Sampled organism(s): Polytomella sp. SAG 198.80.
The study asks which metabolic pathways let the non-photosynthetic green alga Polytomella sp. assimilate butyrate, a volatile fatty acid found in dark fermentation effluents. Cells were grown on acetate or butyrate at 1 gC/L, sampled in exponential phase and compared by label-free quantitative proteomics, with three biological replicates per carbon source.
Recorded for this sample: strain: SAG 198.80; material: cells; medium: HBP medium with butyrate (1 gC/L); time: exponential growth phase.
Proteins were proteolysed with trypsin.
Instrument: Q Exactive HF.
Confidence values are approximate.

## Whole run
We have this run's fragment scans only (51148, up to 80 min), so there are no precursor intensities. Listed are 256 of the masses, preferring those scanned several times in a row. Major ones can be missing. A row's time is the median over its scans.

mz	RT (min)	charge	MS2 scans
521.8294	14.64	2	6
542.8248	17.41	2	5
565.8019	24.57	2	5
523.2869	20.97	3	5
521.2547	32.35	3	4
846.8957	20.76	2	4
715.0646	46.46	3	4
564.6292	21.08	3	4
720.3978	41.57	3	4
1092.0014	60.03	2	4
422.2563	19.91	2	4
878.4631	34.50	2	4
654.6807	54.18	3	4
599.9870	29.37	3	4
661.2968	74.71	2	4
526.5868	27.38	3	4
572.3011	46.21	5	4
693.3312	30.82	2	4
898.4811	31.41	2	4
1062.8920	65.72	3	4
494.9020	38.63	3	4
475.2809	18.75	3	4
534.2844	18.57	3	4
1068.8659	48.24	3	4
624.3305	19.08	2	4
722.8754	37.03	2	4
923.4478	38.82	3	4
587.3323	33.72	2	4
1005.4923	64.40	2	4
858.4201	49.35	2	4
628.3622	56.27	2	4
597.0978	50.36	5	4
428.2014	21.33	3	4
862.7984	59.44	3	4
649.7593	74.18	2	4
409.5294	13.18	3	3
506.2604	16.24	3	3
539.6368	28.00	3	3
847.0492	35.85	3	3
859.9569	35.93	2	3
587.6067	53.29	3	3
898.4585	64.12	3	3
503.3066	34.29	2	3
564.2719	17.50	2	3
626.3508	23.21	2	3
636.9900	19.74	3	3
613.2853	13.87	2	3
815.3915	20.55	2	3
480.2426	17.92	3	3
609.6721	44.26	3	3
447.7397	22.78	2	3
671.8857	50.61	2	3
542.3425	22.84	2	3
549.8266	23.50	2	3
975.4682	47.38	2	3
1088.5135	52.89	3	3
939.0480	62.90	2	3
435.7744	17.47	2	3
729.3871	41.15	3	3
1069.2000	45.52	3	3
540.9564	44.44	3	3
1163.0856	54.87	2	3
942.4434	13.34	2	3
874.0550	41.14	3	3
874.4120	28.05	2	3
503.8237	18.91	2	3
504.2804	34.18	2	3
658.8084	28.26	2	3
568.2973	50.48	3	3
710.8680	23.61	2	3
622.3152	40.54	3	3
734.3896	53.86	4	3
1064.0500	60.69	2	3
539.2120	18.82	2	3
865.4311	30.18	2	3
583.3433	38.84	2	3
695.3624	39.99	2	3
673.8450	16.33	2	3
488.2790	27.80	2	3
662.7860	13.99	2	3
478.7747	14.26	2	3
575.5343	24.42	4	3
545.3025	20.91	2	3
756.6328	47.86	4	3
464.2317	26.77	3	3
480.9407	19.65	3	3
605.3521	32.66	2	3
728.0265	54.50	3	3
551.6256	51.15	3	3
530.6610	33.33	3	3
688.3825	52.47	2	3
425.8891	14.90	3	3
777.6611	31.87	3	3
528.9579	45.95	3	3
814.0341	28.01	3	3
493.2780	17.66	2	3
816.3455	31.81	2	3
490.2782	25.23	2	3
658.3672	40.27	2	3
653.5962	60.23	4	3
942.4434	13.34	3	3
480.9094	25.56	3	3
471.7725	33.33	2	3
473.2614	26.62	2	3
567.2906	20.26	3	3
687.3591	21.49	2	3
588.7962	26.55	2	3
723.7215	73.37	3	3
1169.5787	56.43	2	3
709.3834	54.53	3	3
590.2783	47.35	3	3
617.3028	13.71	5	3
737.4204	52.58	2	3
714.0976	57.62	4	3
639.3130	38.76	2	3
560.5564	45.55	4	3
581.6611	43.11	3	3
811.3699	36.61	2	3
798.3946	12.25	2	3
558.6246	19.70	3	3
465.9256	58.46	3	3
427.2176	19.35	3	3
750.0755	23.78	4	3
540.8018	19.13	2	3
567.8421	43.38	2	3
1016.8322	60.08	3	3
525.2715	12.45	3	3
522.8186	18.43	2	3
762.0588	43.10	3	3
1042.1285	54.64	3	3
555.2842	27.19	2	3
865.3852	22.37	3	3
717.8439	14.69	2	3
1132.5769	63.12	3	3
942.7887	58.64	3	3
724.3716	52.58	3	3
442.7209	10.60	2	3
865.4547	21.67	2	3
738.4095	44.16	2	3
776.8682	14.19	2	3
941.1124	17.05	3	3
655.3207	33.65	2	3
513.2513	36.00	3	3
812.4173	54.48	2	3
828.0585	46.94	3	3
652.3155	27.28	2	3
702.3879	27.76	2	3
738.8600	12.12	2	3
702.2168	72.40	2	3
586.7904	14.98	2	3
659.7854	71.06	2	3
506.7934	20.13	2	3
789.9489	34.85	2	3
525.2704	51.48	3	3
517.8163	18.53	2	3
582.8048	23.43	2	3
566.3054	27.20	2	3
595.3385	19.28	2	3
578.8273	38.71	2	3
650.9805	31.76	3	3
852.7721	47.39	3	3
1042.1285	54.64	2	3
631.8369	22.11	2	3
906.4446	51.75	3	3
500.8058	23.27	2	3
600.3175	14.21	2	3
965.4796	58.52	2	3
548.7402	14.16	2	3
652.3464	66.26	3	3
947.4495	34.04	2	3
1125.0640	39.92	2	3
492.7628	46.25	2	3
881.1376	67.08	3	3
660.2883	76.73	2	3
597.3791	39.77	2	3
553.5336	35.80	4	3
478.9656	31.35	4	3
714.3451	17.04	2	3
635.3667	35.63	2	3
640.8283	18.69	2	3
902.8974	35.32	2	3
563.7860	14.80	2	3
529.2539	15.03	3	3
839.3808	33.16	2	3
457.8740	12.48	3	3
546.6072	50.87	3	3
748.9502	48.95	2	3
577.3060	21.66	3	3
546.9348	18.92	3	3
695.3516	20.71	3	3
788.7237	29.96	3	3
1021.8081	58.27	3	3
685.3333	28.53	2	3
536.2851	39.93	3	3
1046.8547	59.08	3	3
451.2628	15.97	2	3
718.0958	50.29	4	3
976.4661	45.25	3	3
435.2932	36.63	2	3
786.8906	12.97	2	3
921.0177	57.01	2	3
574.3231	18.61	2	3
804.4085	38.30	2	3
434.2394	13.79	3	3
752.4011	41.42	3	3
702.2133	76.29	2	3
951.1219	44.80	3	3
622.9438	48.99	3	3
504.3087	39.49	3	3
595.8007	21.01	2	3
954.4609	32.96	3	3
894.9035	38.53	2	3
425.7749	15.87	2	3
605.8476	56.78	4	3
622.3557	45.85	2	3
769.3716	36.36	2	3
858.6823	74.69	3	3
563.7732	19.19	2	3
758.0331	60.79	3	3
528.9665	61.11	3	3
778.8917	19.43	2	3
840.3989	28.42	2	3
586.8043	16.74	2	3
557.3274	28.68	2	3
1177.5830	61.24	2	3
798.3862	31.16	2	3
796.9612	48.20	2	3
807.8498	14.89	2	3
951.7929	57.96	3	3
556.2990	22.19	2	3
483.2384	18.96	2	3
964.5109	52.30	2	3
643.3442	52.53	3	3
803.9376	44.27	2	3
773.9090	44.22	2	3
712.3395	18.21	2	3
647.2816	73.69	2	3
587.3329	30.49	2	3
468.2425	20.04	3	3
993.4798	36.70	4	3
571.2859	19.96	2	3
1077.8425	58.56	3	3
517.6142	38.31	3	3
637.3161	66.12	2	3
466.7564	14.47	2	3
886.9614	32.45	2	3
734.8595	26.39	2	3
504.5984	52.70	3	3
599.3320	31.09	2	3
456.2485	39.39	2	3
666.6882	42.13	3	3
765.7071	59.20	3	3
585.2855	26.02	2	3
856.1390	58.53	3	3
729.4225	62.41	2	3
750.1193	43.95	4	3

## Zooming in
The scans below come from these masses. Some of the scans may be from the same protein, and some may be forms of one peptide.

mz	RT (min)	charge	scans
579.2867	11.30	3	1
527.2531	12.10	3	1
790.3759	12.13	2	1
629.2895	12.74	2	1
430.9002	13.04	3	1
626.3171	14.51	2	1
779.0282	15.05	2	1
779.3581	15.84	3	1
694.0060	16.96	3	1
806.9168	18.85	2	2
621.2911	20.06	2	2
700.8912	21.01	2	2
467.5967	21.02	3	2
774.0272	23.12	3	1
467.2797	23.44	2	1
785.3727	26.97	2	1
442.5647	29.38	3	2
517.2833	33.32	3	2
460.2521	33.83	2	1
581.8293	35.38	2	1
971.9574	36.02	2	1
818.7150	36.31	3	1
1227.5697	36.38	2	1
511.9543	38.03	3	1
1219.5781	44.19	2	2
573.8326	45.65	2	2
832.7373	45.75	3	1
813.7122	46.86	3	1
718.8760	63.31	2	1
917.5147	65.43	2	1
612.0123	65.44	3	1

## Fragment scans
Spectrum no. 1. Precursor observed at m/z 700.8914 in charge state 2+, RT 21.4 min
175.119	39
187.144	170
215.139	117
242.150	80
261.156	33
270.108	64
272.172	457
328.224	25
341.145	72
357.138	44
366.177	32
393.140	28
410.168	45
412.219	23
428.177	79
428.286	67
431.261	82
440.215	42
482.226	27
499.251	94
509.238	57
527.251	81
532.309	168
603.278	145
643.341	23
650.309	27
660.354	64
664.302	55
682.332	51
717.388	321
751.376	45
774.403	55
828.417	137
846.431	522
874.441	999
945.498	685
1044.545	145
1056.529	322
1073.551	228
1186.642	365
Ion assignments: [(261.156, "y2 +NK"), (431.261, "y4 +GL"), (532.309, "y5 +T"), (717.388, "y7 +GQ"), (846.431, "y8 +E"), (945.498, "y9 +V"), (1073.551, "y10 +Q"), (1186.642, "y11 +L"), (215.139, "b2 +TI"), (328.224, "b3 +L"), (643.341, "y6-NH3"), (828.417, "y8-H2O"), (1056.529, "y10-NH3"), (187.144, "a2"), (242.150, "int. LQ")]
Match: TILQVEGQTGLNK (firm)
From: Mitochondrial carrier protein (PPAR00522_LOCUS7748, A0A7S0UTU9, Polytomella parva)
Likely interfering peptide: SPGDAVPLNYDPR, 2+, precursor 700.84. Ions: y1 175.119, y2 272.172, b4 357.138, b5 428.177, y5 664.302, y7 874.441, y9 1044.545

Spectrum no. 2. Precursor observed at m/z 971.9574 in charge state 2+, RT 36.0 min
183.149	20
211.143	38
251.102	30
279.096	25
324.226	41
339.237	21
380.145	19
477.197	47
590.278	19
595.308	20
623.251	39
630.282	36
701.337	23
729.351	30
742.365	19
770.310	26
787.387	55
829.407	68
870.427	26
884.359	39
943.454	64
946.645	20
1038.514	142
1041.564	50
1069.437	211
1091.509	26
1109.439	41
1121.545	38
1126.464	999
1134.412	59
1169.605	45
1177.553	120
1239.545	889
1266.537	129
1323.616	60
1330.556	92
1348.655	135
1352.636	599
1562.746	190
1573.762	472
Ion assignments: [(623.251, "y6"), (770.310, "y7 +F"), (884.359, "y8 +N"), (1069.437, "y10 +GQ"), (1126.464, "y11 +G"), (1239.545, "y12 +I"), (1352.636, "y13 +I"), (1562.746, "y15 +PI"), (380.145, "b3 +TDY"), (477.197, "b4 +P"), (590.278, "b5 +I"), (1109.439, "y11-NH3"), (183.149, "int. PI-CO"), (211.143, "int. PI"), (251.102, "int. DY-CO"), (279.096, "int. DY"), (324.226, "int. PII")]
Match: TDYPIIIGGQNFGC(+57.02)GSSR at M+1 (good)
From: 3-isopropylmalate dehydratase (A6XGU6, Polytomella parva)

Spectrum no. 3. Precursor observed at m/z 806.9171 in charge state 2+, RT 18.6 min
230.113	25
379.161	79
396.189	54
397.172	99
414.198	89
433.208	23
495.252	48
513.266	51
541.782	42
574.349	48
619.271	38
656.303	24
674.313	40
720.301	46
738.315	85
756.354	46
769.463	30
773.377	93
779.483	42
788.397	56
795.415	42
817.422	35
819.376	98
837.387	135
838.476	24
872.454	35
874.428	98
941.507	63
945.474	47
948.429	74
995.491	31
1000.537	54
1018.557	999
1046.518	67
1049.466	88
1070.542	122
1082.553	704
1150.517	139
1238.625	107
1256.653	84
Ion assignments: [(574.349, "y5"), (838.476, "y7 +TY"), (1082.553, "y9 +PM(+15.99)"), (541.782, "y9++"), (230.113, "b2 +QT"), (1018.557, "y9-CH4SO"), (414.198, "b4-H2O"), (513.266, "b5-H2O"), (738.315, "int. PM(+15.99)TYTQ")]
Match: QTTTVPM(+15.99)TYTQVVK (good)
From: Mitochondrial carrier protein (PPAR00522_LOCUS7748, A0A7S0UTU9, Polytomella parva)

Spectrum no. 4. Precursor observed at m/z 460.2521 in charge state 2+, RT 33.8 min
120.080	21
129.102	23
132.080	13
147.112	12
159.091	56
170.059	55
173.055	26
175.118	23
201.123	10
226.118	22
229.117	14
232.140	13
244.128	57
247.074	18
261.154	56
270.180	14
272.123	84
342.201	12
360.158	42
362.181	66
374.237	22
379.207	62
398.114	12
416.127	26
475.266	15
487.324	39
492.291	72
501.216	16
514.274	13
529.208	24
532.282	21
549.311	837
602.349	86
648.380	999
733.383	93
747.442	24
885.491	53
Ion assignments: [(175.118, "y1 +R"), (232.140, "y2 +G"), (379.207, "y3 +F"), (492.291, "y4 +L"), (549.311, "y5 +G"), (648.380, "y6 +V"), (747.442, "y7 +V"), (173.055, "b2 +DG"), (272.123, "b3 +V"), (362.181, "y3-NH3"), (475.266, "y4-NH3"), (532.282, "y5-NH3"), (244.128, "a3"), (270.180, "int. VGL"), (120.080, "imm. F")]
Match: DGVVGLFGR (firm)
From: Mitochondrial carrier protein (PPAR00522_LOCUS7748, A0A7S0UTU9, Polytomella parva)

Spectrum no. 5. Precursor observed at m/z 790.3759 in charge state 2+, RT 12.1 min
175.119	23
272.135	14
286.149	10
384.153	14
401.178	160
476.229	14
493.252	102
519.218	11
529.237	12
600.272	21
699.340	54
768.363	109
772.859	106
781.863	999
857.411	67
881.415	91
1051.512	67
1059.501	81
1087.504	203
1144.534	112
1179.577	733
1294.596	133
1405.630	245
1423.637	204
Ion assignments: [(175.119, "y1 +R"), (493.252, "y4 +GFN"), (881.415, "y8"), (1051.512, "y10 +AV"), (1179.577, "y12 +GA"), (1294.596, "y13 +D"), (1423.637, "y14 +E"), (286.149, "b2 +RE"), (401.178, "b3 +D"), (529.237, "b5 +GA"), (600.272, "b6 +A"), (699.340, "b7 +V"), (857.411, "b9 +SA"), (1087.504, "b11 +TE"), (1144.534, "b12 +G"), (1405.630, "b14 +FN"), (272.135, "y2-NH3"), (476.229, "y4-NH3"), (384.153, "b3-NH3"), (768.363, "b8-H2O"), (1059.501, "a11"), (781.863, "precursor-NH3++")]
Match: REDGAAVSATEGFNR (firm)
From: Glucose-6-phosphate isomerase (PPAR00522_LOCUS15569, A0A7S0V6I9, Polytomella parva)

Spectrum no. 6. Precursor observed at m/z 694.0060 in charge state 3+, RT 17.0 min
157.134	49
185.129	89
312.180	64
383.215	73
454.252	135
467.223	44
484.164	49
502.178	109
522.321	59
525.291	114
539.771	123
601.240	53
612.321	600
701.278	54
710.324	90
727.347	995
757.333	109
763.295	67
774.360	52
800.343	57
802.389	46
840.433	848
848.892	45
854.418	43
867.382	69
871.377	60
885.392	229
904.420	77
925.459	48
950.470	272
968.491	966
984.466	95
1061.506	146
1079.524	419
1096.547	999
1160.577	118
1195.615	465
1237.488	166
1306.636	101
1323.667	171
Ion assignments: [(312.180, "y2 +HR"), (383.215, "y3 +A"), (454.252, "y4 +A"), (525.291, "y5 +A"), (612.321, "y6 +S"), (727.347, "y7 +D"), (840.433, "y8 +L"), (968.491, "y9 +Q"), (1096.547, "y10 +Q"), (1195.615, "y11 +V"), (1323.667, "y12 +Q"), (848.892, "y15++ +DEE"), (185.129, "b2 +LA"), (757.333, "b7"), (885.392, "b8 +Q"), (984.466, "b9 +V"), (710.324, "y7-NH3"), (950.470, "y9-H2O"), (1079.524, "y10-NH3"), (539.771, "y10-H2O++"), (1306.636, "y12-NH3"), (904.420, "y16-NH3++"), (867.382, "b8-H2O"), (157.134, "a2"), (502.178, "int. QDEE")]
Match: LAAQDEEQVQQLDSAAAHR (firm)
From: Uncharacterized protein (PPAR00522_LOCUS9588, A0A7S0UW67, Polytomella parva)

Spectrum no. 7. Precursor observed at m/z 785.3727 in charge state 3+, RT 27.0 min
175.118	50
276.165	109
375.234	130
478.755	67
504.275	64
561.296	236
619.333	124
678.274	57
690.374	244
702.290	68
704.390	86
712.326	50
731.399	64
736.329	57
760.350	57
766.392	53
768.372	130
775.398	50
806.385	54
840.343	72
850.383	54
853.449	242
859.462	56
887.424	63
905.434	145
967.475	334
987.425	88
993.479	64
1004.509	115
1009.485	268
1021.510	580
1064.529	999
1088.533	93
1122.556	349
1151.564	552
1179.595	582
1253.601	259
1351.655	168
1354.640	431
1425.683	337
Ion assignments: [(1021.510, "y8"), (1122.556, "y9 +T"), (1253.601, "y10 +M"), (1354.640, "y11 +T"), (1425.683, "y12 +A"), (702.290, "b7"), (768.372, "y13-H2O++")]
Match: TAEEEAAVQATMTPDELKEYK (good)
From: Uncharacterized protein (PPAR00522_LOCUS9588, A0A7S0UW67, Polytomella parva)

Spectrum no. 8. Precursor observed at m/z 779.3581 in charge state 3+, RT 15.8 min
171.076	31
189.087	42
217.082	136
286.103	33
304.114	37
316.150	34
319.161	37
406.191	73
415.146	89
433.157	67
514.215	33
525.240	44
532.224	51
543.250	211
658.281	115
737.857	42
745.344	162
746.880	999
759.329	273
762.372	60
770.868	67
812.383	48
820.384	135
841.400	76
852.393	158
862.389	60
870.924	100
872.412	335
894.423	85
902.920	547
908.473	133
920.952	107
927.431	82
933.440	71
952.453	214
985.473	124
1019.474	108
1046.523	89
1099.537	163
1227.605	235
Ion assignments: [(319.161, "y3 +N(+0.98)GK"), (406.191, "y4 +S"), (543.250, "y5 +H"), (658.281, "y6 +D"), (759.329, "y7 +T"), (872.412, "y8 +L"), (1099.537, "y10 +NI"), (745.344, "y13++ +M(+15.99)DK"), (852.393, "y15++ +VD"), (902.920, "y16++ +T"), (952.453, "y17++ +V"), (217.082, "b2 +TD"), (304.114, "b3 +S"), (433.157, "b4 +E"), (532.224, "b5 +V"), (525.240, "y5-H2O"), (870.924, "y16-CH4SO++"), (894.423, "y16-NH3++"), (286.103, "b3-H2O"), (415.146, "b4-H2O"), (514.215, "b5-H2O"), (189.087, "a2"), (316.150, "int. SEV")]
Match: TDSEVTVDM(+15.99)DKNILTDHSN(+0.98)GK (good)
From: 3-isopropylmalate dehydratase (A6XGU6, Polytomella parva)

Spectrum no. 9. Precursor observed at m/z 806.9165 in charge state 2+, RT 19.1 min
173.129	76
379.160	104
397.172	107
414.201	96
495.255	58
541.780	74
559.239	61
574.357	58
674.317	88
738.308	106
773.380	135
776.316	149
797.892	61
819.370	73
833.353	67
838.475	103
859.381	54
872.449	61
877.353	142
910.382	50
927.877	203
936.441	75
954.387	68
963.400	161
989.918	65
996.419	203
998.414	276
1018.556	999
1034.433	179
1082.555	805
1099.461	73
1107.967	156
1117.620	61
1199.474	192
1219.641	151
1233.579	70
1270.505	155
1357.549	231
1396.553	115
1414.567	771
Same precursor as scan 3. The peaks in common include scan 3's y5, y7, y9 and y9++.
Ion assignments: [(574.357, "y5"), (838.475, "y7 +TY"), (1082.555, "y9 +PM(+15.99)"), (541.780, "y9++"), (1018.556, "y9-CH4SO"), (1117.620, "y10-CH4SO"), (414.201, "b4-H2O"), (859.381, "b8-NH3")]
Match: QTTTVPM(+15.99)TYTQVVK (tentative)
From: Mitochondrial carrier protein (PPAR00522_LOCUS7748, A0A7S0UTU9, Polytomella parva), if the peptide is right

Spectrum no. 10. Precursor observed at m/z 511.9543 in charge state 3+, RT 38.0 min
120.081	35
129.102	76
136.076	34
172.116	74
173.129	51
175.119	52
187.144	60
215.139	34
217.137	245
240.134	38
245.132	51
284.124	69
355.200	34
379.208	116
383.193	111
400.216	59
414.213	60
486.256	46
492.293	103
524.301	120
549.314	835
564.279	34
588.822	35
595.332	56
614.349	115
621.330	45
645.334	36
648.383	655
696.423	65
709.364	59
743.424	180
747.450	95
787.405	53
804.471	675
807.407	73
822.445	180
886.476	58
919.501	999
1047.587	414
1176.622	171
Compared with scan 4, this peptide measures about 614.35 Da heavier. Shared peaks include scan 4's y1, y3, y4, y5, y6 and y7. Shifted by that mass: scan 4's b2 to 787.405 (b7 here), b3 to 886.476 (b8 here).
Ion assignments: [(175.119, "y1 +R"), (379.208, "y3 +FG"), (492.293, "y4 +L"), (549.314, "y5 +G"), (648.383, "y6 +V"), (747.450, "y7 +V"), (804.471, "y8 +G"), (919.501, "y9 +D"), (1047.587, "y10 +K"), (524.301, "y10++"), (588.822, "y11++ +E"), (245.132, "b2 +MI"), (787.405, "b7"), (886.476, "b8 +V"), (217.137, "a2"), (400.216, "int. KDGV"), (486.256, "int. IEKD"), (120.081, "imm. F")]
Match: MIIEKDGVVGLFGR (firm)
From: Mitochondrial carrier protein (PPAR00522_LOCUS7748, A0A7S0UTU9, Polytomella parva)

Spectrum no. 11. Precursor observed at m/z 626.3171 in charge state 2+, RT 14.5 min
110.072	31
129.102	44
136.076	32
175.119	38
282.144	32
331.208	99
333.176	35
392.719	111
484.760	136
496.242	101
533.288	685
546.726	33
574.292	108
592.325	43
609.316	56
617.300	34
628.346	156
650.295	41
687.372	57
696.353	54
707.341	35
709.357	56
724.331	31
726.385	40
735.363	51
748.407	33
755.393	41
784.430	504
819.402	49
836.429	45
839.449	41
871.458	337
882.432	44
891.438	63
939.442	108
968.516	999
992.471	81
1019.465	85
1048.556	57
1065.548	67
Ion assignments: [(175.119, "y1 +R"), (331.208, "y3 +GV"), (574.292, "y5 +QD"), (687.372, "y6 +I"), (784.430, "y7 +P"), (392.719, "y7++"), (871.458, "y8 +S"), (968.516, "y9 +P"), (484.760, "y9++"), (533.288, "y10++ +P"), (282.144, "int. PPS")]
Match: ADPPSPIQDGVR (firm)
From: Uncharacterized protein (PPAR00522_LOCUS9588, A0A7S0UW67, Polytomella parva)

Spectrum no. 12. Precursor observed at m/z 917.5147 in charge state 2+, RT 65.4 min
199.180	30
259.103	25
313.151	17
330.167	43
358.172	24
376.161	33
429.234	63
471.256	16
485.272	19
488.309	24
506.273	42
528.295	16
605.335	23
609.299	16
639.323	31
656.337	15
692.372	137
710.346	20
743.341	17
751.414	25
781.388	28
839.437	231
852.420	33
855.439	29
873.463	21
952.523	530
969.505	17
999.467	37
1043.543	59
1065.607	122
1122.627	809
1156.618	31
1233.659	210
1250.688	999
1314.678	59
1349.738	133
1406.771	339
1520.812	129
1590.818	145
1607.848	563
Ion assignments: [(506.273, "y3 +LW(+31.99)R"), (605.335, "y4 +V"), (692.372, "y5 +S"), (839.437, "y6 +F"), (952.523, "y7 +L"), (1065.607, "y8 +I"), (1122.627, "y9 +G"), (1250.688, "y10 +Q"), (1349.738, "y11 +V"), (1406.771, "y12 +G"), (1520.812, "y13 +N"), (1607.848, "y14 +S"), (485.272, "b5"), (376.161, "y2-NH3"), (1233.659, "y10-NH3"), (1590.818, "y14-NH3"), (751.414, "b8-H2O"), (199.180, "a2"), (259.103, "int. SNG"), (358.172, "int. SNGV")]
Match: IISNGVQGILFSVLW(+31.99)R (good)
From: Mitochondrial carrier protein (PPAR00522_LOCUS7748, A0A7S0UTU9, Polytomella parva)

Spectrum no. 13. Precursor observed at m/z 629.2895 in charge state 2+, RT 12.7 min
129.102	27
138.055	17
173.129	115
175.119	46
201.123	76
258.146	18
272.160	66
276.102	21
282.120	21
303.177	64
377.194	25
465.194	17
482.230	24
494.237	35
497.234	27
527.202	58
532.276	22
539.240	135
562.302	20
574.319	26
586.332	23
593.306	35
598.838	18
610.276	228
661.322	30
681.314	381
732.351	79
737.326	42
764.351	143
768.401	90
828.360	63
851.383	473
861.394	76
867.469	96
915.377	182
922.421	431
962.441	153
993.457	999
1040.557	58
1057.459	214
Ion assignments: [(175.119, "y1 +R"), (539.240, "y4 +GC(+57.02)F"), (610.276, "y5 +A"), (681.314, "y6 +A"), (915.377, "y8 +SM(+15.99)"), (1057.459, "y10 +AA"), (201.123, "b2 +TV"), (272.160, "b3 +A"), (465.194, "y3-NH3"), (764.351, "y7-CH4SO"), (851.383, "y8-CH4SO"), (922.421, "y9-CH4SO"), (993.457, "y10-CH4SO"), (173.129, "a2")]
Match: TVAASM(+15.99)AAGC(+57.02)FR (firm)
From: Mitochondrial carrier protein (PPAR00522_LOCUS7748, A0A7S0UTU9, Polytomella parva)

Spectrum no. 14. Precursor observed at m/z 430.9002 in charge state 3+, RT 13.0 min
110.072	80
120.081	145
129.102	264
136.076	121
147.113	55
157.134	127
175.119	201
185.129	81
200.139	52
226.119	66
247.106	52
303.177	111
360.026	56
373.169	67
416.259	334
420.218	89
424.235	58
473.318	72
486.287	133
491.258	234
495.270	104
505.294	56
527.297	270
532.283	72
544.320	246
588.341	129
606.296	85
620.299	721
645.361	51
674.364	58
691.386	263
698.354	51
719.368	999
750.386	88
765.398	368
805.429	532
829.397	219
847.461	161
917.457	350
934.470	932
Ion assignments: [(175.119, "y1 +R"), (303.177, "y2 +Q"), (416.259, "y3 +I"), (544.320, "y4 +Q"), (691.386, "y5 +F"), (805.429, "y6 +N"), (934.470, "y7 +E"), (527.297, "y4-NH3"), (674.364, "y5-NH3"), (373.169, "int. DKE"), (120.081, "imm. F")]
Match: IDKENFQIQR (firm)
From: Uncharacterized protein (PPAR00522_LOCUS9588, A0A7S0UW67, Polytomella parva)

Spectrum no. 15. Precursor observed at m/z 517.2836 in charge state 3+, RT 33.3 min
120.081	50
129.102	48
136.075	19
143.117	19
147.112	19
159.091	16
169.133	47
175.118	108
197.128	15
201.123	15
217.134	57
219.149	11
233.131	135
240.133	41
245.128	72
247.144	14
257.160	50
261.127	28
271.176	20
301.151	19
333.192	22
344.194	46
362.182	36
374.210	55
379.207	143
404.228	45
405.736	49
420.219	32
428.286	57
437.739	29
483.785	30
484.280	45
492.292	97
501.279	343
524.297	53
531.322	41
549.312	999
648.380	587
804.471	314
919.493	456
Against scan 10, this peptide measures about 15.99 Da heavier. Recurring here: scan 10's y1, y3, y4, y5, y6, y8, y9 and y10++. Moved by the same mass: that scan's b2 to 261.127.
Ion assignments: [(175.118, "y1 +R"), (379.207, "y3 +FG"), (492.292, "y4 +L"), (549.312, "y5 +G"), (648.380, "y6 +V"), (804.471, "y8 +GV"), (919.493, "y9 +D"), (524.297, "y10++ +K"), (261.127, "b2 +M(+15.99)I"), (374.210, "b3 +I"), (362.182, "y3-NH3"), (197.128, "b2-CH4SO"), (233.131, "a2"), (301.151, "int. KDG"), (120.081, "imm. F")]
Match: M(+15.99)IIEKDGVVGLFGR (firm)
From: Mitochondrial carrier protein (PPAR00522_LOCUS7748, A0A7S0UTU9, Polytomella parva)

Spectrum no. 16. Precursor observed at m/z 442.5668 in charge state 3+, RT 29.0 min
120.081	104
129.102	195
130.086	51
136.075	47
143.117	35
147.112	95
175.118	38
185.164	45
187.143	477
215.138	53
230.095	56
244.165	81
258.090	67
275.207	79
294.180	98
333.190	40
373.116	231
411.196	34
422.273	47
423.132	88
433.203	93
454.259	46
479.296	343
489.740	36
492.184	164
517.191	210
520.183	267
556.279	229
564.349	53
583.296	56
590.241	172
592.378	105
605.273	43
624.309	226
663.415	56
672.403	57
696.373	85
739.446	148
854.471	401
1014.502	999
Ion assignments: [(147.112, "y1 +K"), (275.207, "y2 +K"), (422.273, "y3 +F"), (479.296, "y4 +G"), (592.378, "y5 +I"), (739.446, "y6 +F"), (854.471, "y7 +D"), (1014.502, "y8 +C(+57.02)"), (556.279, "y9++ +P"), (215.138, "b2 +TI"), (129.102, "y1-H2O"), (130.086, "y1-NH3"), (294.180, "b3-H2O"), (187.143, "a2"), (230.095, "int. PC(+57.02)-CO"), (258.090, "int. PC(+57.02)"), (333.190, "int. GFK"), (373.116, "int. PC(+57.02)D"), (423.132, "int. C(+57.02)DF"), (433.203, "int. DFIG"), (520.183, "int. PC(+57.02)DF"), (120.081, "imm. F")]
Match: TIPC(+57.02)DFIGFKK (firm)
From: Glucose-6-phosphate isomerase (PPAR00522_LOCUS15569, A0A7S0V6I9, Polytomella parva)

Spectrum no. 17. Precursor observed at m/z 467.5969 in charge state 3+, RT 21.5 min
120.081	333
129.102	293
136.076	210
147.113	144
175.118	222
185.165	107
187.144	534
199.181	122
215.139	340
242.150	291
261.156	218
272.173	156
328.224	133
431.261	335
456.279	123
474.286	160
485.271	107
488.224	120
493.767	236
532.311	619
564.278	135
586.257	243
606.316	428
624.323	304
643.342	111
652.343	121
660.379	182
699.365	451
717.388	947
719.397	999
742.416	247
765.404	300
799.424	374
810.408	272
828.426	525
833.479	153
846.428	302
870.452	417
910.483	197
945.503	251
Same neutral mass as scan 1, in a different charge state and at about the same time. Shared peaks include that scan's b2, b3, y2, y4, y5, y7, y8 and y9.
Ion assignments: [(147.113, "y1 +K"), (261.156, "y2 +N"), (431.261, "y4 +GL"), (532.311, "y5 +T"), (660.379, "y6 +Q"), (717.388, "y7 +G"), (846.428, "y8 +E"), (945.503, "y9 +V"), (215.139, "b2 +TI"), (328.224, "b3 +L"), (456.279, "b4 +Q"), (129.102, "y1-H2O"), (643.342, "y6-NH3"), (699.365, "y7-H2O"), (828.426, "y8-H2O"), (187.144, "a2"), (242.150, "int. LQ")]
Match: TILQVEGQTGLNK (firm)
From: Mitochondrial carrier protein (PPAR00522_LOCUS7748, A0A7S0UTU9, Polytomella parva)

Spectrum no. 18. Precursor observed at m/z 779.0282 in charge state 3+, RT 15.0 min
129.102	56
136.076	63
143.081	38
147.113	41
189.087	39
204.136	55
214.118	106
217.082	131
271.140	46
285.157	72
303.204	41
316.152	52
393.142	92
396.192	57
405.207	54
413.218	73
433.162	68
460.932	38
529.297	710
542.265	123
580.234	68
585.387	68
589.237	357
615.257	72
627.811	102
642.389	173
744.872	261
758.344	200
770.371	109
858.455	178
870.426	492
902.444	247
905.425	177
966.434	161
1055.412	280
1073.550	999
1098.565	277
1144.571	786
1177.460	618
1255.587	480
Against scan 8, this peptide measures about 0.99 Da lighter. The peaks in common include scan 8's b2 and b4. Shifted by that mass, divided by the ion's charge: scan 8's y4 to 405.207, y5 to 542.265, y7 to 758.344, y10 to 1098.565, y16++ to 902.444.
Ion assignments: [(147.113, "y1 +K"), (204.136, "y2 +G"), (405.207, "y4 +SN"), (542.265, "y5 +H"), (758.344, "y7 +TD"), (1098.565, "y10 +NIL"), (744.872, "y13++ +M(+15.99)DK"), (902.444, "y16++ +TVD"), (217.082, "b2 +TD"), (433.162, "b4 +SE"), (129.102, "y1-H2O"), (615.257, "b6-H2O"), (189.087, "a2")]
Match: TDSEVTVDM(+15.99)DKNILTDHSNGK (firm)
From: 3-isopropylmalate dehydratase (A6XGU6, Polytomella parva)

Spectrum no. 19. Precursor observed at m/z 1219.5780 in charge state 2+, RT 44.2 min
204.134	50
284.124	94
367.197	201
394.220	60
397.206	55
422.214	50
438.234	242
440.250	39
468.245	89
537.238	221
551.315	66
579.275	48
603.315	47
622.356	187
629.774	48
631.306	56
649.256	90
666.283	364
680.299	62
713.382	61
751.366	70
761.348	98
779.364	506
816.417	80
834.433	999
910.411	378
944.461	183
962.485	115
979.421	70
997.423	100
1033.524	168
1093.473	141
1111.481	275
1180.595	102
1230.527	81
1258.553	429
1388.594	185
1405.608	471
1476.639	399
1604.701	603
Ion assignments: [(204.134, "y2 +GK"), (367.197, "y3 +Y"), (438.234, "y4 +A"), (551.315, "y5 +L"), (622.356, "y6 +A"), (834.433, "y8 +PD"), (962.485, "y9 +Q"), (1033.524, "y10 +A"), (1180.595, "y11 +F"), (422.214, "b4"), (537.238, "b5 +D"), (666.283, "b6 +E"), (779.364, "b7 +L"), (910.411, "b8 +M"), (997.423, "b9 +S"), (1111.481, "b10 +N"), (1258.553, "b11 +F"), (629.774, "b11++"), (1405.608, "b12 +F"), (1476.639, "b13 +A"), (1604.701, "b14 +Q"), (816.417, "y8-H2O"), (649.256, "b6-NH3"), (761.348, "b7-H2O"), (979.421, "b9-H2O"), (1093.473, "b10-H2O"), (1388.594, "b12-NH3"), (394.220, "a4"), (751.366, "a7"), (284.124, "int. PDA"), (397.206, "int. PDAL"), (468.245, "int. PDALA"), (631.306, "int. PDALAY")]
Match: VANHDELMSNFFAQPDALAYGK (firm)
From: Glucose-6-phosphate isomerase (PPAR00522_LOCUS15569, A0A7S0V6I9, Polytomella parva)

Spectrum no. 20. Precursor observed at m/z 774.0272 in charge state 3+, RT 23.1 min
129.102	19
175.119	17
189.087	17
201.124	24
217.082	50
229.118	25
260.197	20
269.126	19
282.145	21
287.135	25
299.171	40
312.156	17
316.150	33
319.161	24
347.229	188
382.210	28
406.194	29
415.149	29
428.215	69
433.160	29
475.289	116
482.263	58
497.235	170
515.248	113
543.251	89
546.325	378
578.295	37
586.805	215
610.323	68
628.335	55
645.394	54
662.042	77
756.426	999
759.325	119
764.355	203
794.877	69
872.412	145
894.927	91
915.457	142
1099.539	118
Against scan 8, this peptide measures about 15.99 Da lighter. Shared peaks include that scan's b2, b4, y3, y4, y5, y7, y8 and y10. Moved by the same mass, divided by the ion's charge: that scan's y16++ to 894.927.
Ion assignments: [(319.161, "y3 +N(+0.98)GK"), (406.194, "y4 +S"), (543.251, "y5 +H"), (759.325, "y7 +TD"), (872.412, "y8 +L"), (1099.539, "y10 +NI"), (894.927, "y16++"), (217.082, "b2 +TD"), (433.160, "b4 +SE"), (129.102, "y1-H2O"), (415.149, "b4-H2O"), (189.087, "a2"), (316.150, "int. SEV")]
Match: TDSEVTVDMDKNILTDHSN(+0.98)GK (good)
From: 3-isopropylmalate dehydratase (A6XGU6, Polytomella parva)

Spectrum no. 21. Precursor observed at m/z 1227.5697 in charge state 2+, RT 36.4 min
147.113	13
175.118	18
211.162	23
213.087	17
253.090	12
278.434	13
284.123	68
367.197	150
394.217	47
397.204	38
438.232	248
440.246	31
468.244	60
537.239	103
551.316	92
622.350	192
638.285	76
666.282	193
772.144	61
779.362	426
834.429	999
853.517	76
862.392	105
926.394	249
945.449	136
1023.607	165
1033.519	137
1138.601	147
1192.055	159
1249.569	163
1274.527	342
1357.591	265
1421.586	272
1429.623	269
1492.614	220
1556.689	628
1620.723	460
Relative to scan 19, the neutral mass is about 15.98 Da heavier. Shared peaks include that scan's b6, b7, y3, y4, y5, y6, y8 and y10. Shifted by that mass: that scan's b8 to 926.394, b11 to 1274.527, b12 to 1421.586.
Ion assignments: [(147.113, "y1 +K"), (367.197, "y3 +YG"), (438.232, "y4 +A"), (551.316, "y5 +L"), (622.350, "y6 +A"), (834.429, "y8 +PD"), (1033.519, "y10 +AQ"), (537.239, "b5"), (666.282, "b6 +E"), (779.362, "b7 +L"), (926.394, "b8 +M(+15.99)"), (1274.527, "b11 +SNF"), (1421.586, "b12 +F"), (1620.723, "b14 +AQ"), (945.449, "y9-NH3"), (638.285, "a6"), (213.087, "int. PD"), (253.090, "int. HD"), (284.123, "int. PDA"), (397.204, "int. PDAL"), (468.244, "int. PDALA")]
Match: VANHDELM(+15.99)SNFFAQPDALAYGK (firm)
From: Glucose-6-phosphate isomerase (PPAR00522_LOCUS15569, A0A7S0V6I9, Polytomella parva)

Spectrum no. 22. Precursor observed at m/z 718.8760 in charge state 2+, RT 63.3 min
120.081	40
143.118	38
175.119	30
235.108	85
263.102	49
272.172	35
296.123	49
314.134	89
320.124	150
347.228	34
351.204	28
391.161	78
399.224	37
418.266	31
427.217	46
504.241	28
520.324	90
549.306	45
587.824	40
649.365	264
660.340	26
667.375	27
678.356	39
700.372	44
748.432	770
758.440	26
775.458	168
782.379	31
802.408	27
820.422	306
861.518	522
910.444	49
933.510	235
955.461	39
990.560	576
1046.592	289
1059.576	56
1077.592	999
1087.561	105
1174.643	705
Ion assignments: [(347.228, "y3 +SLK"), (418.266, "y4 +A"), (549.306, "y5 +M"), (820.422, "y8 +AAE"), (933.510, "y9 +L"), (1046.592, "y10 +L"), (1174.643, "y12 +GA"), (587.824, "y12++"), (263.102, "b2 +DF"), (320.124, "b3 +G"), (391.161, "b4 +A"), (504.241, "b5 +L"), (660.340, "y6-H2O"), (802.408, "y8-H2O"), (235.108, "a2"), (120.081, "imm. F")]
Match: DFGALLAAEMASLK (firm)
From: THUMP domain-containing protein (PPAR00522_LOCUS15316, A0A7S0YPJ8, Polytomella parva)

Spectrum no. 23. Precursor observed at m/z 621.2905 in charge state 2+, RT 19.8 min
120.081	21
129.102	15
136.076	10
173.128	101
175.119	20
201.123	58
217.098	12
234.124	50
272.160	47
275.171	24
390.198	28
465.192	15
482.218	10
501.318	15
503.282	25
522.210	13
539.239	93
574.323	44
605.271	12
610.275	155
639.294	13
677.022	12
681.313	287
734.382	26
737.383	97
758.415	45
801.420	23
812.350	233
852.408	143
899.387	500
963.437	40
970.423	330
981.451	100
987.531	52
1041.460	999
Relative to scan 13, this peptide measures about 16.00 Da lighter. Shared peaks include that scan's b2, b3, y1, y4, y5 and y6. Shifted by that mass: scan 13's y8 to 899.387, y10 to 1041.460.
Ion assignments: [(175.119, "y1 +R"), (482.218, "y3 +C(+57.02)F"), (539.239, "y4 +G"), (610.275, "y5 +A"), (681.313, "y6 +A"), (812.350, "y7 +M"), (899.387, "y8 +S"), (970.423, "y9 +A"), (1041.460, "y10 +A"), (201.123, "b2 +TV"), (272.160, "b3 +A"), (465.192, "y3-NH3"), (522.210, "y4-NH3"), (173.128, "a2"), (120.081, "imm. F")]
Match: TVAASMAAGC(+57.02)FR (firm)
From: Mitochondrial carrier protein (PPAR00522_LOCUS7748, A0A7S0UTU9, Polytomella parva)

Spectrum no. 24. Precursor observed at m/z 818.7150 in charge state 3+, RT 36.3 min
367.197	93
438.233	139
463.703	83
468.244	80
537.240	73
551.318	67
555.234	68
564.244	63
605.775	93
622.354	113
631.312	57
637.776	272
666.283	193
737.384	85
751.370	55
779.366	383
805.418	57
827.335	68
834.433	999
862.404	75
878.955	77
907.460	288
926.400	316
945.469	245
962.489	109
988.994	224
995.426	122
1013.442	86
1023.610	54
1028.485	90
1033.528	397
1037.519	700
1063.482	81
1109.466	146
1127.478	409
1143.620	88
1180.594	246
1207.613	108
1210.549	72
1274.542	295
Same neutral mass as scan 21, at another charge and at about the same time. Recurring here: scan 21's b8, b11, y3, y4, y5, y6, y8 and y10.
Ion assignments: [(367.197, "y3 +YGK"), (438.233, "y4 +A"), (551.318, "y5 +L"), (622.354, "y6 +A"), (737.384, "y7 +D"), (834.433, "y8 +P"), (962.489, "y9 +Q"), (1033.528, "y10 +A"), (1180.594, "y11 +F"), (537.240, "b5"), (666.283, "b6 +E"), (779.366, "b7 +L"), (926.400, "b8 +M(+15.99)"), (463.703, "b8++"), (1013.442, "b9 +S"), (1127.478, "b10 +N"), (564.244, "b10++"), (1274.542, "b11 +F"), (637.776, "b11++"), (945.469, "y9-NH3"), (862.404, "b8-CH4SO"), (995.426, "b9-H2O"), (1063.482, "b10-CH4SO"), (1109.466, "b10-H2O"), (555.234, "b10-H2O++"), (1210.549, "b11-CH4SO"), (751.370, "a7"), (468.244, "int. PDALA")]
Match: VANHDELM(+15.99)SNFFAQPDALAYGK (firm)
From: Glucose-6-phosphate isomerase (PPAR00522_LOCUS15569, A0A7S0V6I9, Polytomella parva)

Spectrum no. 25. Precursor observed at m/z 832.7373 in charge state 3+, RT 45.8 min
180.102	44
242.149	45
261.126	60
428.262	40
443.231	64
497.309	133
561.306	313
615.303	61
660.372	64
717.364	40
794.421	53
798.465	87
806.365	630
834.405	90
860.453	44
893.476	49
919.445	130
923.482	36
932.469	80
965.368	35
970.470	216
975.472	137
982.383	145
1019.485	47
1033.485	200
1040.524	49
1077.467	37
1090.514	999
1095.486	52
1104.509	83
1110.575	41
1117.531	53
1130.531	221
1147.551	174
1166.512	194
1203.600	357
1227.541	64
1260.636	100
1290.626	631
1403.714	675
Ion assignments: [(561.306, "y5"), (660.372, "y6 +V"), (860.453, "y8 +AE"), (975.472, "y9 +D"), (1104.509, "y10 +E"), (982.383, "b10"), (1095.486, "b11 +L"), (1166.512, "b12 +A"), (497.309, "y5-CH4SO"), (1040.524, "y10-CH4SO"), (965.368, "b10-NH3"), (1077.467, "b11-H2O")]
Match: FGDTAANTGM(+15.99)LALLEDAEVPVM(+15.99)AK (good)
From: Mitochondrial carrier protein (PPAR00522_LOCUS7748, A0A7S0UTU9, Polytomella parva)

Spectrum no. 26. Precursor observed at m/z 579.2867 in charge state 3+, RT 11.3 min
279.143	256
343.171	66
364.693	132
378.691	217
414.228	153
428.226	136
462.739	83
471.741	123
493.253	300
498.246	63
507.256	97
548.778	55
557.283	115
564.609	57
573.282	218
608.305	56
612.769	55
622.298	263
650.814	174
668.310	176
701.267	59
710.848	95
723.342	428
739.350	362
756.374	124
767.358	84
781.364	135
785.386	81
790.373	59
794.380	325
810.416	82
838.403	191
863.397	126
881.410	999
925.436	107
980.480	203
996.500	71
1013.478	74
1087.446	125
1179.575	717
Compared with scan 5, the neutral mass is about 156.10 Da heavier. Recurring here: that scan's y4, y8 and y12. Shifted by that mass: that scan's b3 to 557.283 (b4 here), b6 to 756.374 (b7 here).
Ion assignments: [(493.253, "y4"), (622.298, "y5 +E"), (723.342, "y6 +T"), (794.380, "y7 +A"), (881.410, "y8 +S"), (980.480, "y9 +V"), (1179.575, "y12 +GAA"), (790.373, "y15++ +RED"), (557.283, "b4"), (279.143, "b4++"), (343.171, "b6++ +GA"), (756.374, "b7 +A"), (378.691, "b7++"), (428.226, "b8++ +V"), (471.741, "b9++ +S"), (507.256, "b10++ +A"), (650.814, "b13++ +TEG"), (781.364, "b15++ +FN"), (863.397, "y8-H2O"), (668.310, "b6-NH3"), (739.350, "b7-NH3"), (462.739, "b9-H2O++"), (548.778, "b11-H2O++"), (573.282, "precursor-H2O+++")]
Match: RREDGAAVSATEGFNR (firm)
From: Glucose-6-phosphate isomerase (PPAR00522_LOCUS15569, A0A7S0V6I9, Polytomella parva)

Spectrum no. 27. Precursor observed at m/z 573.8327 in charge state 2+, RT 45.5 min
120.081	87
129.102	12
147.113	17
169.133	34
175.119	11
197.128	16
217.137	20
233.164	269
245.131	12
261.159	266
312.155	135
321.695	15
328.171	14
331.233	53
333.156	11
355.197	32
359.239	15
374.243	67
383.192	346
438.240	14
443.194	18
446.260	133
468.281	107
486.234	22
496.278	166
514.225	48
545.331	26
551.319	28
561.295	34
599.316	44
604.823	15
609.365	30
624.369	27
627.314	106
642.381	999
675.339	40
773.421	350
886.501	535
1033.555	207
Ion assignments: [(147.113, "y1 +K"), (331.233, "y3 +AI"), (446.260, "y4 +D"), (545.331, "y5 +V"), (642.381, "y6 +P"), (321.695, "y6++"), (773.421, "y7 +M"), (886.501, "y8 +L"), (261.159, "b2 +IF"), (374.243, "b3 +L"), (129.102, "y1-H2O"), (624.369, "y6-H2O"), (233.164, "a2"), (169.133, "int. PV-CO"), (197.128, "int. PV"), (217.137, "int. LM-CO"), (245.131, "int. LM"), (312.155, "int. PVD"), (328.171, "int. MPV"), (383.192, "int. PVDA"), (443.194, "int. MPVD"), (496.278, "int. PVDAI"), (120.081, "imm. F")]
Match: IFLMPVDAIK (firm)
From: Mitochondrial carrier protein (PPAR00522_LOCUS7748, A0A7S0UTU9, Polytomella parva)

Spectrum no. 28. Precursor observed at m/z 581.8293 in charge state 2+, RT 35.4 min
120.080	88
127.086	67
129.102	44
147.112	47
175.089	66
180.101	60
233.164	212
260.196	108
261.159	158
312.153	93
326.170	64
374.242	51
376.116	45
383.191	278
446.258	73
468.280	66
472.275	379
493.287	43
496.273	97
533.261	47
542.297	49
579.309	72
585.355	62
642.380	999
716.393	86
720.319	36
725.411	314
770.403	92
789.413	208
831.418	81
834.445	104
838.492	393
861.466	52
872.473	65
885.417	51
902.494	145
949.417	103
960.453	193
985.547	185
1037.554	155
Compared with scan 27, the neutral mass is about 15.99 Da heavier. Shared peaks include scan 27's b2, b3, y1, y4 and y6. Shifted by that mass: scan 27's y7 to 789.413, y8 to 902.494.
Ion assignments: [(147.112, "y1 +K"), (260.196, "y2 +I"), (446.258, "y4 +DA"), (642.380, "y6 +PV"), (789.413, "y7 +M(+15.99)"), (902.494, "y8 +L"), (261.159, "b2 +IF"), (374.242, "b3 +L"), (129.102, "y1-H2O"), (725.411, "y7-CH4SO"), (233.164, "a2"), (312.153, "int. PVD"), (383.191, "int. PVDA"), (496.273, "int. PVDAI"), (120.080, "imm. F")]
Match: IFLM(+15.99)PVDAIK (firm)
From: Mitochondrial carrier protein (PPAR00522_LOCUS7748, A0A7S0UTU9, Polytomella parva)

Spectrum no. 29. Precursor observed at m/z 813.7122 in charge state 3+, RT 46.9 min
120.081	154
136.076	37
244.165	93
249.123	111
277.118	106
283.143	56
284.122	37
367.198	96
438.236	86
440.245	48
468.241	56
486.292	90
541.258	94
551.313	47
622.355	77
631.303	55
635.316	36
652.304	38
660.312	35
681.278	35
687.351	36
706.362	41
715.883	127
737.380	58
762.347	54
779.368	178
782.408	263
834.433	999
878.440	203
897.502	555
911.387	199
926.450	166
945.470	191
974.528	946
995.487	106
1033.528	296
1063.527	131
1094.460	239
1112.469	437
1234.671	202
Against scan 19, the neutral mass is about 0.97 Da heavier. The peaks in common include that scan's b7, y3, y4, y5, y6, y8 and y10. Shifted by that mass: scan 19's b10 to 1112.469.
Ion assignments: [(367.198, "y3 +YGK"), (438.236, "y4 +A"), (551.313, "y5 +L"), (622.355, "y6 +A"), (737.380, "y7 +D"), (834.433, "y8 +P"), (1033.528, "y10 +AQ"), (779.368, "b7"), (1112.469, "b10 +MSN(+0.98)"), (945.470, "y9-NH3"), (762.347, "b7-NH3"), (1094.460, "b10-H2O"), (284.122, "int. PDA"), (468.241, "int. PDALA"), (631.303, "int. PDALAY"), (120.081, "imm. F"), (136.076, "imm. Y")]
Match: VANHDELMSN(+0.98)FFAQPDALAYGK (fair); alternatively VAN(+0.98)HDELMSNFFAQPDALAYGK (speculative)
From: Glucose-6-phosphate isomerase (PPAR00522_LOCUS15569, A0A7S0V6I9, Polytomella parva)

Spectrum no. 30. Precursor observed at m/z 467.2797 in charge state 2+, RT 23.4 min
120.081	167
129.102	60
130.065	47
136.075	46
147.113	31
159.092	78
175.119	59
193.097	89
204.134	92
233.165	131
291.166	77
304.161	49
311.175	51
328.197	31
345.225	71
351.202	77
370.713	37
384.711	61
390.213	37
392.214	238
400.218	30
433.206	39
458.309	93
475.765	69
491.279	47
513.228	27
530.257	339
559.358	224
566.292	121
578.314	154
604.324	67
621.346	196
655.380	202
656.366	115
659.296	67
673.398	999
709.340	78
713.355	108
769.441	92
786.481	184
Ion assignments: [(175.119, "y1 +R"), (345.225, "y3 +AV"), (458.309, "y4 +I"), (559.358, "y5 +T"), (673.398, "y6 +N"), (786.481, "y7 +L"), (328.197, "y3-NH3"), (656.366, "y6-NH3"), (233.165, "a2"), (400.218, "int. NTIA"), (120.081, "imm. F")]
Match: FLNTIAVR (firm)
From: Uncharacterized protein (PPAR00522_LOCUS9588, A0A7S0UW67, Polytomella parva)
Likely interfering peptide: KLGANHFVTWESVTSGK, 4+, precursor 466.00. Ions: y1 147.113, y2 204.134, y3 291.166, y4 392.214, y5 491.279, y6 578.314, b6 621.346

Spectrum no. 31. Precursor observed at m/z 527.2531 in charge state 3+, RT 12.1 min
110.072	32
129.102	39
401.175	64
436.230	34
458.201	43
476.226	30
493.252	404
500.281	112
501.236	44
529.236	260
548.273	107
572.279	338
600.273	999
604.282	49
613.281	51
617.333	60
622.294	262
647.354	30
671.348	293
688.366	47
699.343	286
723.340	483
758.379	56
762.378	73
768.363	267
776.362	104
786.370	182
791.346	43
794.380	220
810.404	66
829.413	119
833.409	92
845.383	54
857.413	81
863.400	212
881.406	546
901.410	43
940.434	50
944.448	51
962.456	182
The same neutral mass as scan 5, at another charge and at about the same time. The peaks in common include that scan's b3, b5, b6, b7, b9, y4 and y8.
Ion assignments: [(436.230, "y3 +FNR"), (493.252, "y4 +G"), (622.294, "y5 +E"), (723.340, "y6 +T"), (794.380, "y7 +A"), (881.406, "y8 +S"), (401.175, "b3 +RED"), (458.201, "b4 +G"), (529.236, "b5 +A"), (600.273, "b6 +A"), (699.343, "b7 +V"), (786.370, "b8 +S"), (857.413, "b9 +A"), (476.226, "y4-NH3"), (604.282, "y5-H2O"), (776.362, "y7-H2O"), (863.400, "y8-H2O"), (768.363, "b8-H2O"), (572.279, "a6"), (671.348, "a7"), (758.379, "a8"), (829.413, "a9")]
Match: REDGAAVSATEGFNR (firm)
From: Glucose-6-phosphate isomerase (PPAR00522_LOCUS15569, A0A7S0V6I9, Polytomella parva)

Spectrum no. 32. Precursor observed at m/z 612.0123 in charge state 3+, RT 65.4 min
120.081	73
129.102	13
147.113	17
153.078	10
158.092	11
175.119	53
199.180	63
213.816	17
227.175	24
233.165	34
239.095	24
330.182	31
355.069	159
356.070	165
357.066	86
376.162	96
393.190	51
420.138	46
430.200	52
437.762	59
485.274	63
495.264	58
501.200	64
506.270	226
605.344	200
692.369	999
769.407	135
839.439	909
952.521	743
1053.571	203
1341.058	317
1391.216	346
Same neutral mass as scan 12, in a different charge state and at about the same time. Shared peaks include that scan's b5, y3, y4, y5, y6 and y7.
Ion assignments: [(175.119, "y1 +R"), (393.190, "y2 +W(+31.99)"), (506.270, "y3 +L"), (605.344, "y4 +V"), (692.369, "y5 +S"), (839.439, "y6 +F"), (952.521, "y7 +L"), (227.175, "b2 +II"), (485.274, "b5 +SNG"), (769.407, "b8 +VQG"), (158.092, "y1-NH3"), (376.162, "y2-NH3"), (199.180, "a2"), (120.081, "imm. F")]
Match: IISNGVQGILFSVLW(+31.99)R (good)
From: Mitochondrial carrier protein (PPAR00522_LOCUS7748, A0A7S0UTU9, Polytomella parva)

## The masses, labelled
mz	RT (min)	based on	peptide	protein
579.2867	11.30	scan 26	RREDGAAVSATEGFNR	Glucose-6-phosphate isomerase (A0A7S0V6I9)
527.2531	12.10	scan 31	REDGAAVSATEGFNR	Glucose-6-phosphate isomerase (A0A7S0V6I9)
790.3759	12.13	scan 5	REDGAAVSATEGFNR	Glucose-6-phosphate isomerase (A0A7S0V6I9)
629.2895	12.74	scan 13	TVAASM(+15.99)AAGC(+57.02)FR	Mitochondrial carrier protein (A0A7S0UTU9)
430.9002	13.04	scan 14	IDKENFQIQR	Uncharacterized protein (A0A7S0UW67)
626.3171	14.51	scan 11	ADPPSPIQDGVR	Uncharacterized protein (A0A7S0UW67)
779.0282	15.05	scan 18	TDSEVTVDM(+15.99)DKNILTDHSNGK	3-isopropylmalate dehydratase (A6XGU6)
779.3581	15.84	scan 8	TDSEVTVDM(+15.99)DKNILTDHSN(+0.98)GK	3-isopropylmalate dehydratase (A6XGU6)
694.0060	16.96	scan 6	LAAQDEEQVQQLDSAAAHR	Uncharacterized protein (A0A7S0UW67)
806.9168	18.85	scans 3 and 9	QTTTVPM(+15.99)TYTQVVK	Mitochondrial carrier protein (A0A7S0UTU9)
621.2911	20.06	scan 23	TVAASMAAGC(+57.02)FR	Mitochondrial carrier protein (A0A7S0UTU9)
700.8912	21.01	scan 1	TILQVEGQTGLNK	Mitochondrial carrier protein (A0A7S0UTU9)
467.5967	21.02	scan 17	TILQVEGQTGLNK	Mitochondrial carrier protein (A0A7S0UTU9)
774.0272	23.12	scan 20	TDSEVTVDMDKNILTDHSN(+0.98)GK	3-isopropylmalate dehydratase (A6XGU6)
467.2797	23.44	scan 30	FLNTIAVR	Uncharacterized protein (A0A7S0UW67)
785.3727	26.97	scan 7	TAEEEAAVQATMTPDELKEYK	Uncharacterized protein (A0A7S0UW67)
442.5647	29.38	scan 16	TIPC(+57.02)DFIGFKK	Glucose-6-phosphate isomerase (A0A7S0V6I9)
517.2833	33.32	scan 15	M(+15.99)IIEKDGVVGLFGR	Mitochondrial carrier protein (A0A7S0UTU9)
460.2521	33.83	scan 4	DGVVGLFGR	Mitochondrial carrier protein (A0A7S0UTU9)
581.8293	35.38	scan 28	IFLM(+15.99)PVDAIK	Mitochondrial carrier protein (A0A7S0UTU9)
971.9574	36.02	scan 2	TDYPIIIGGQNFGC(+57.02)GSSR at M+1	3-isopropylmalate dehydratase (A6XGU6)
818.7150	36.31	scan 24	VANHDELM(+15.99)SNFFAQPDALAYGK	Glucose-6-phosphate isomerase (A0A7S0V6I9)
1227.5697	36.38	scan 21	VANHDELM(+15.99)SNFFAQPDALAYGK	Glucose-6-phosphate isomerase (A0A7S0V6I9)
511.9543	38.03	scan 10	MIIEKDGVVGLFGR	Mitochondrial carrier protein (A0A7S0UTU9)
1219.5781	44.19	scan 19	VANHDELMSNFFAQPDALAYGK	Glucose-6-phosphate isomerase (A0A7S0V6I9)
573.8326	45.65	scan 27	IFLMPVDAIK	Mitochondrial carrier protein (A0A7S0UTU9)
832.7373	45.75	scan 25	FGDTAANTGM(+15.99)LALLEDAEVPVM(+15.99)AK	Mitochondrial carrier protein (A0A7S0UTU9)
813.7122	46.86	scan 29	VANHDELMSN(+0.98)FFAQPDALAYGK (site uncertain)	Glucose-6-phosphate isomerase (A0A7S0V6I9)
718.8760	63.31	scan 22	DFGALLAAEMASLK	THUMP domain-containing protein (A0A7S0YPJ8)
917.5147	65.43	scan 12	IISNGVQGILFSVLW(+31.99)R	Mitochondrial carrier protein (A0A7S0UTU9)
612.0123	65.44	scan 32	IISNGVQGILFSVLW(+31.99)R	Mitochondrial carrier protein (A0A7S0UTU9)

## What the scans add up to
- Scans 1, 3, 4, 10, 12, 13, 15, 17, 23, 25, 27, 28 and 32: 8 peptides of Mitochondrial carrier protein (PPAR00522_LOCUS7748, A0A7S0UTU9, Polytomella parva). These scans cover residues 177-235, 316-343 and 349-364 of its 386 residues. Scan 9 may belong here too.
- Scans 2, 8, 18 and 20: 2 peptides of 3-isopropylmalate dehydratase (A6XGU6, Polytomella parva). These scans cover residues 64-81 and 130-150 of its 182 residues.
- Scans 5, 16, 19, 21, 24, 26, 29 and 31: 4 peptides of Glucose-6-phosphate isomerase (PPAR00522_LOCUS15569, A0A7S0V6I9, Polytomella parva). These scans cover residues 466-476, 488-509 and 594-609 of its 637 residues.
- Scans 6, 7, 11, 14 and 30: 5 peptides of Uncharacterized protein (PPAR00522_LOCUS9588, A0A7S0UW67, Polytomella parva). These scans cover residues 132-141, 276-294, 326-337, 575-582 and 711-731 of its 746 residues.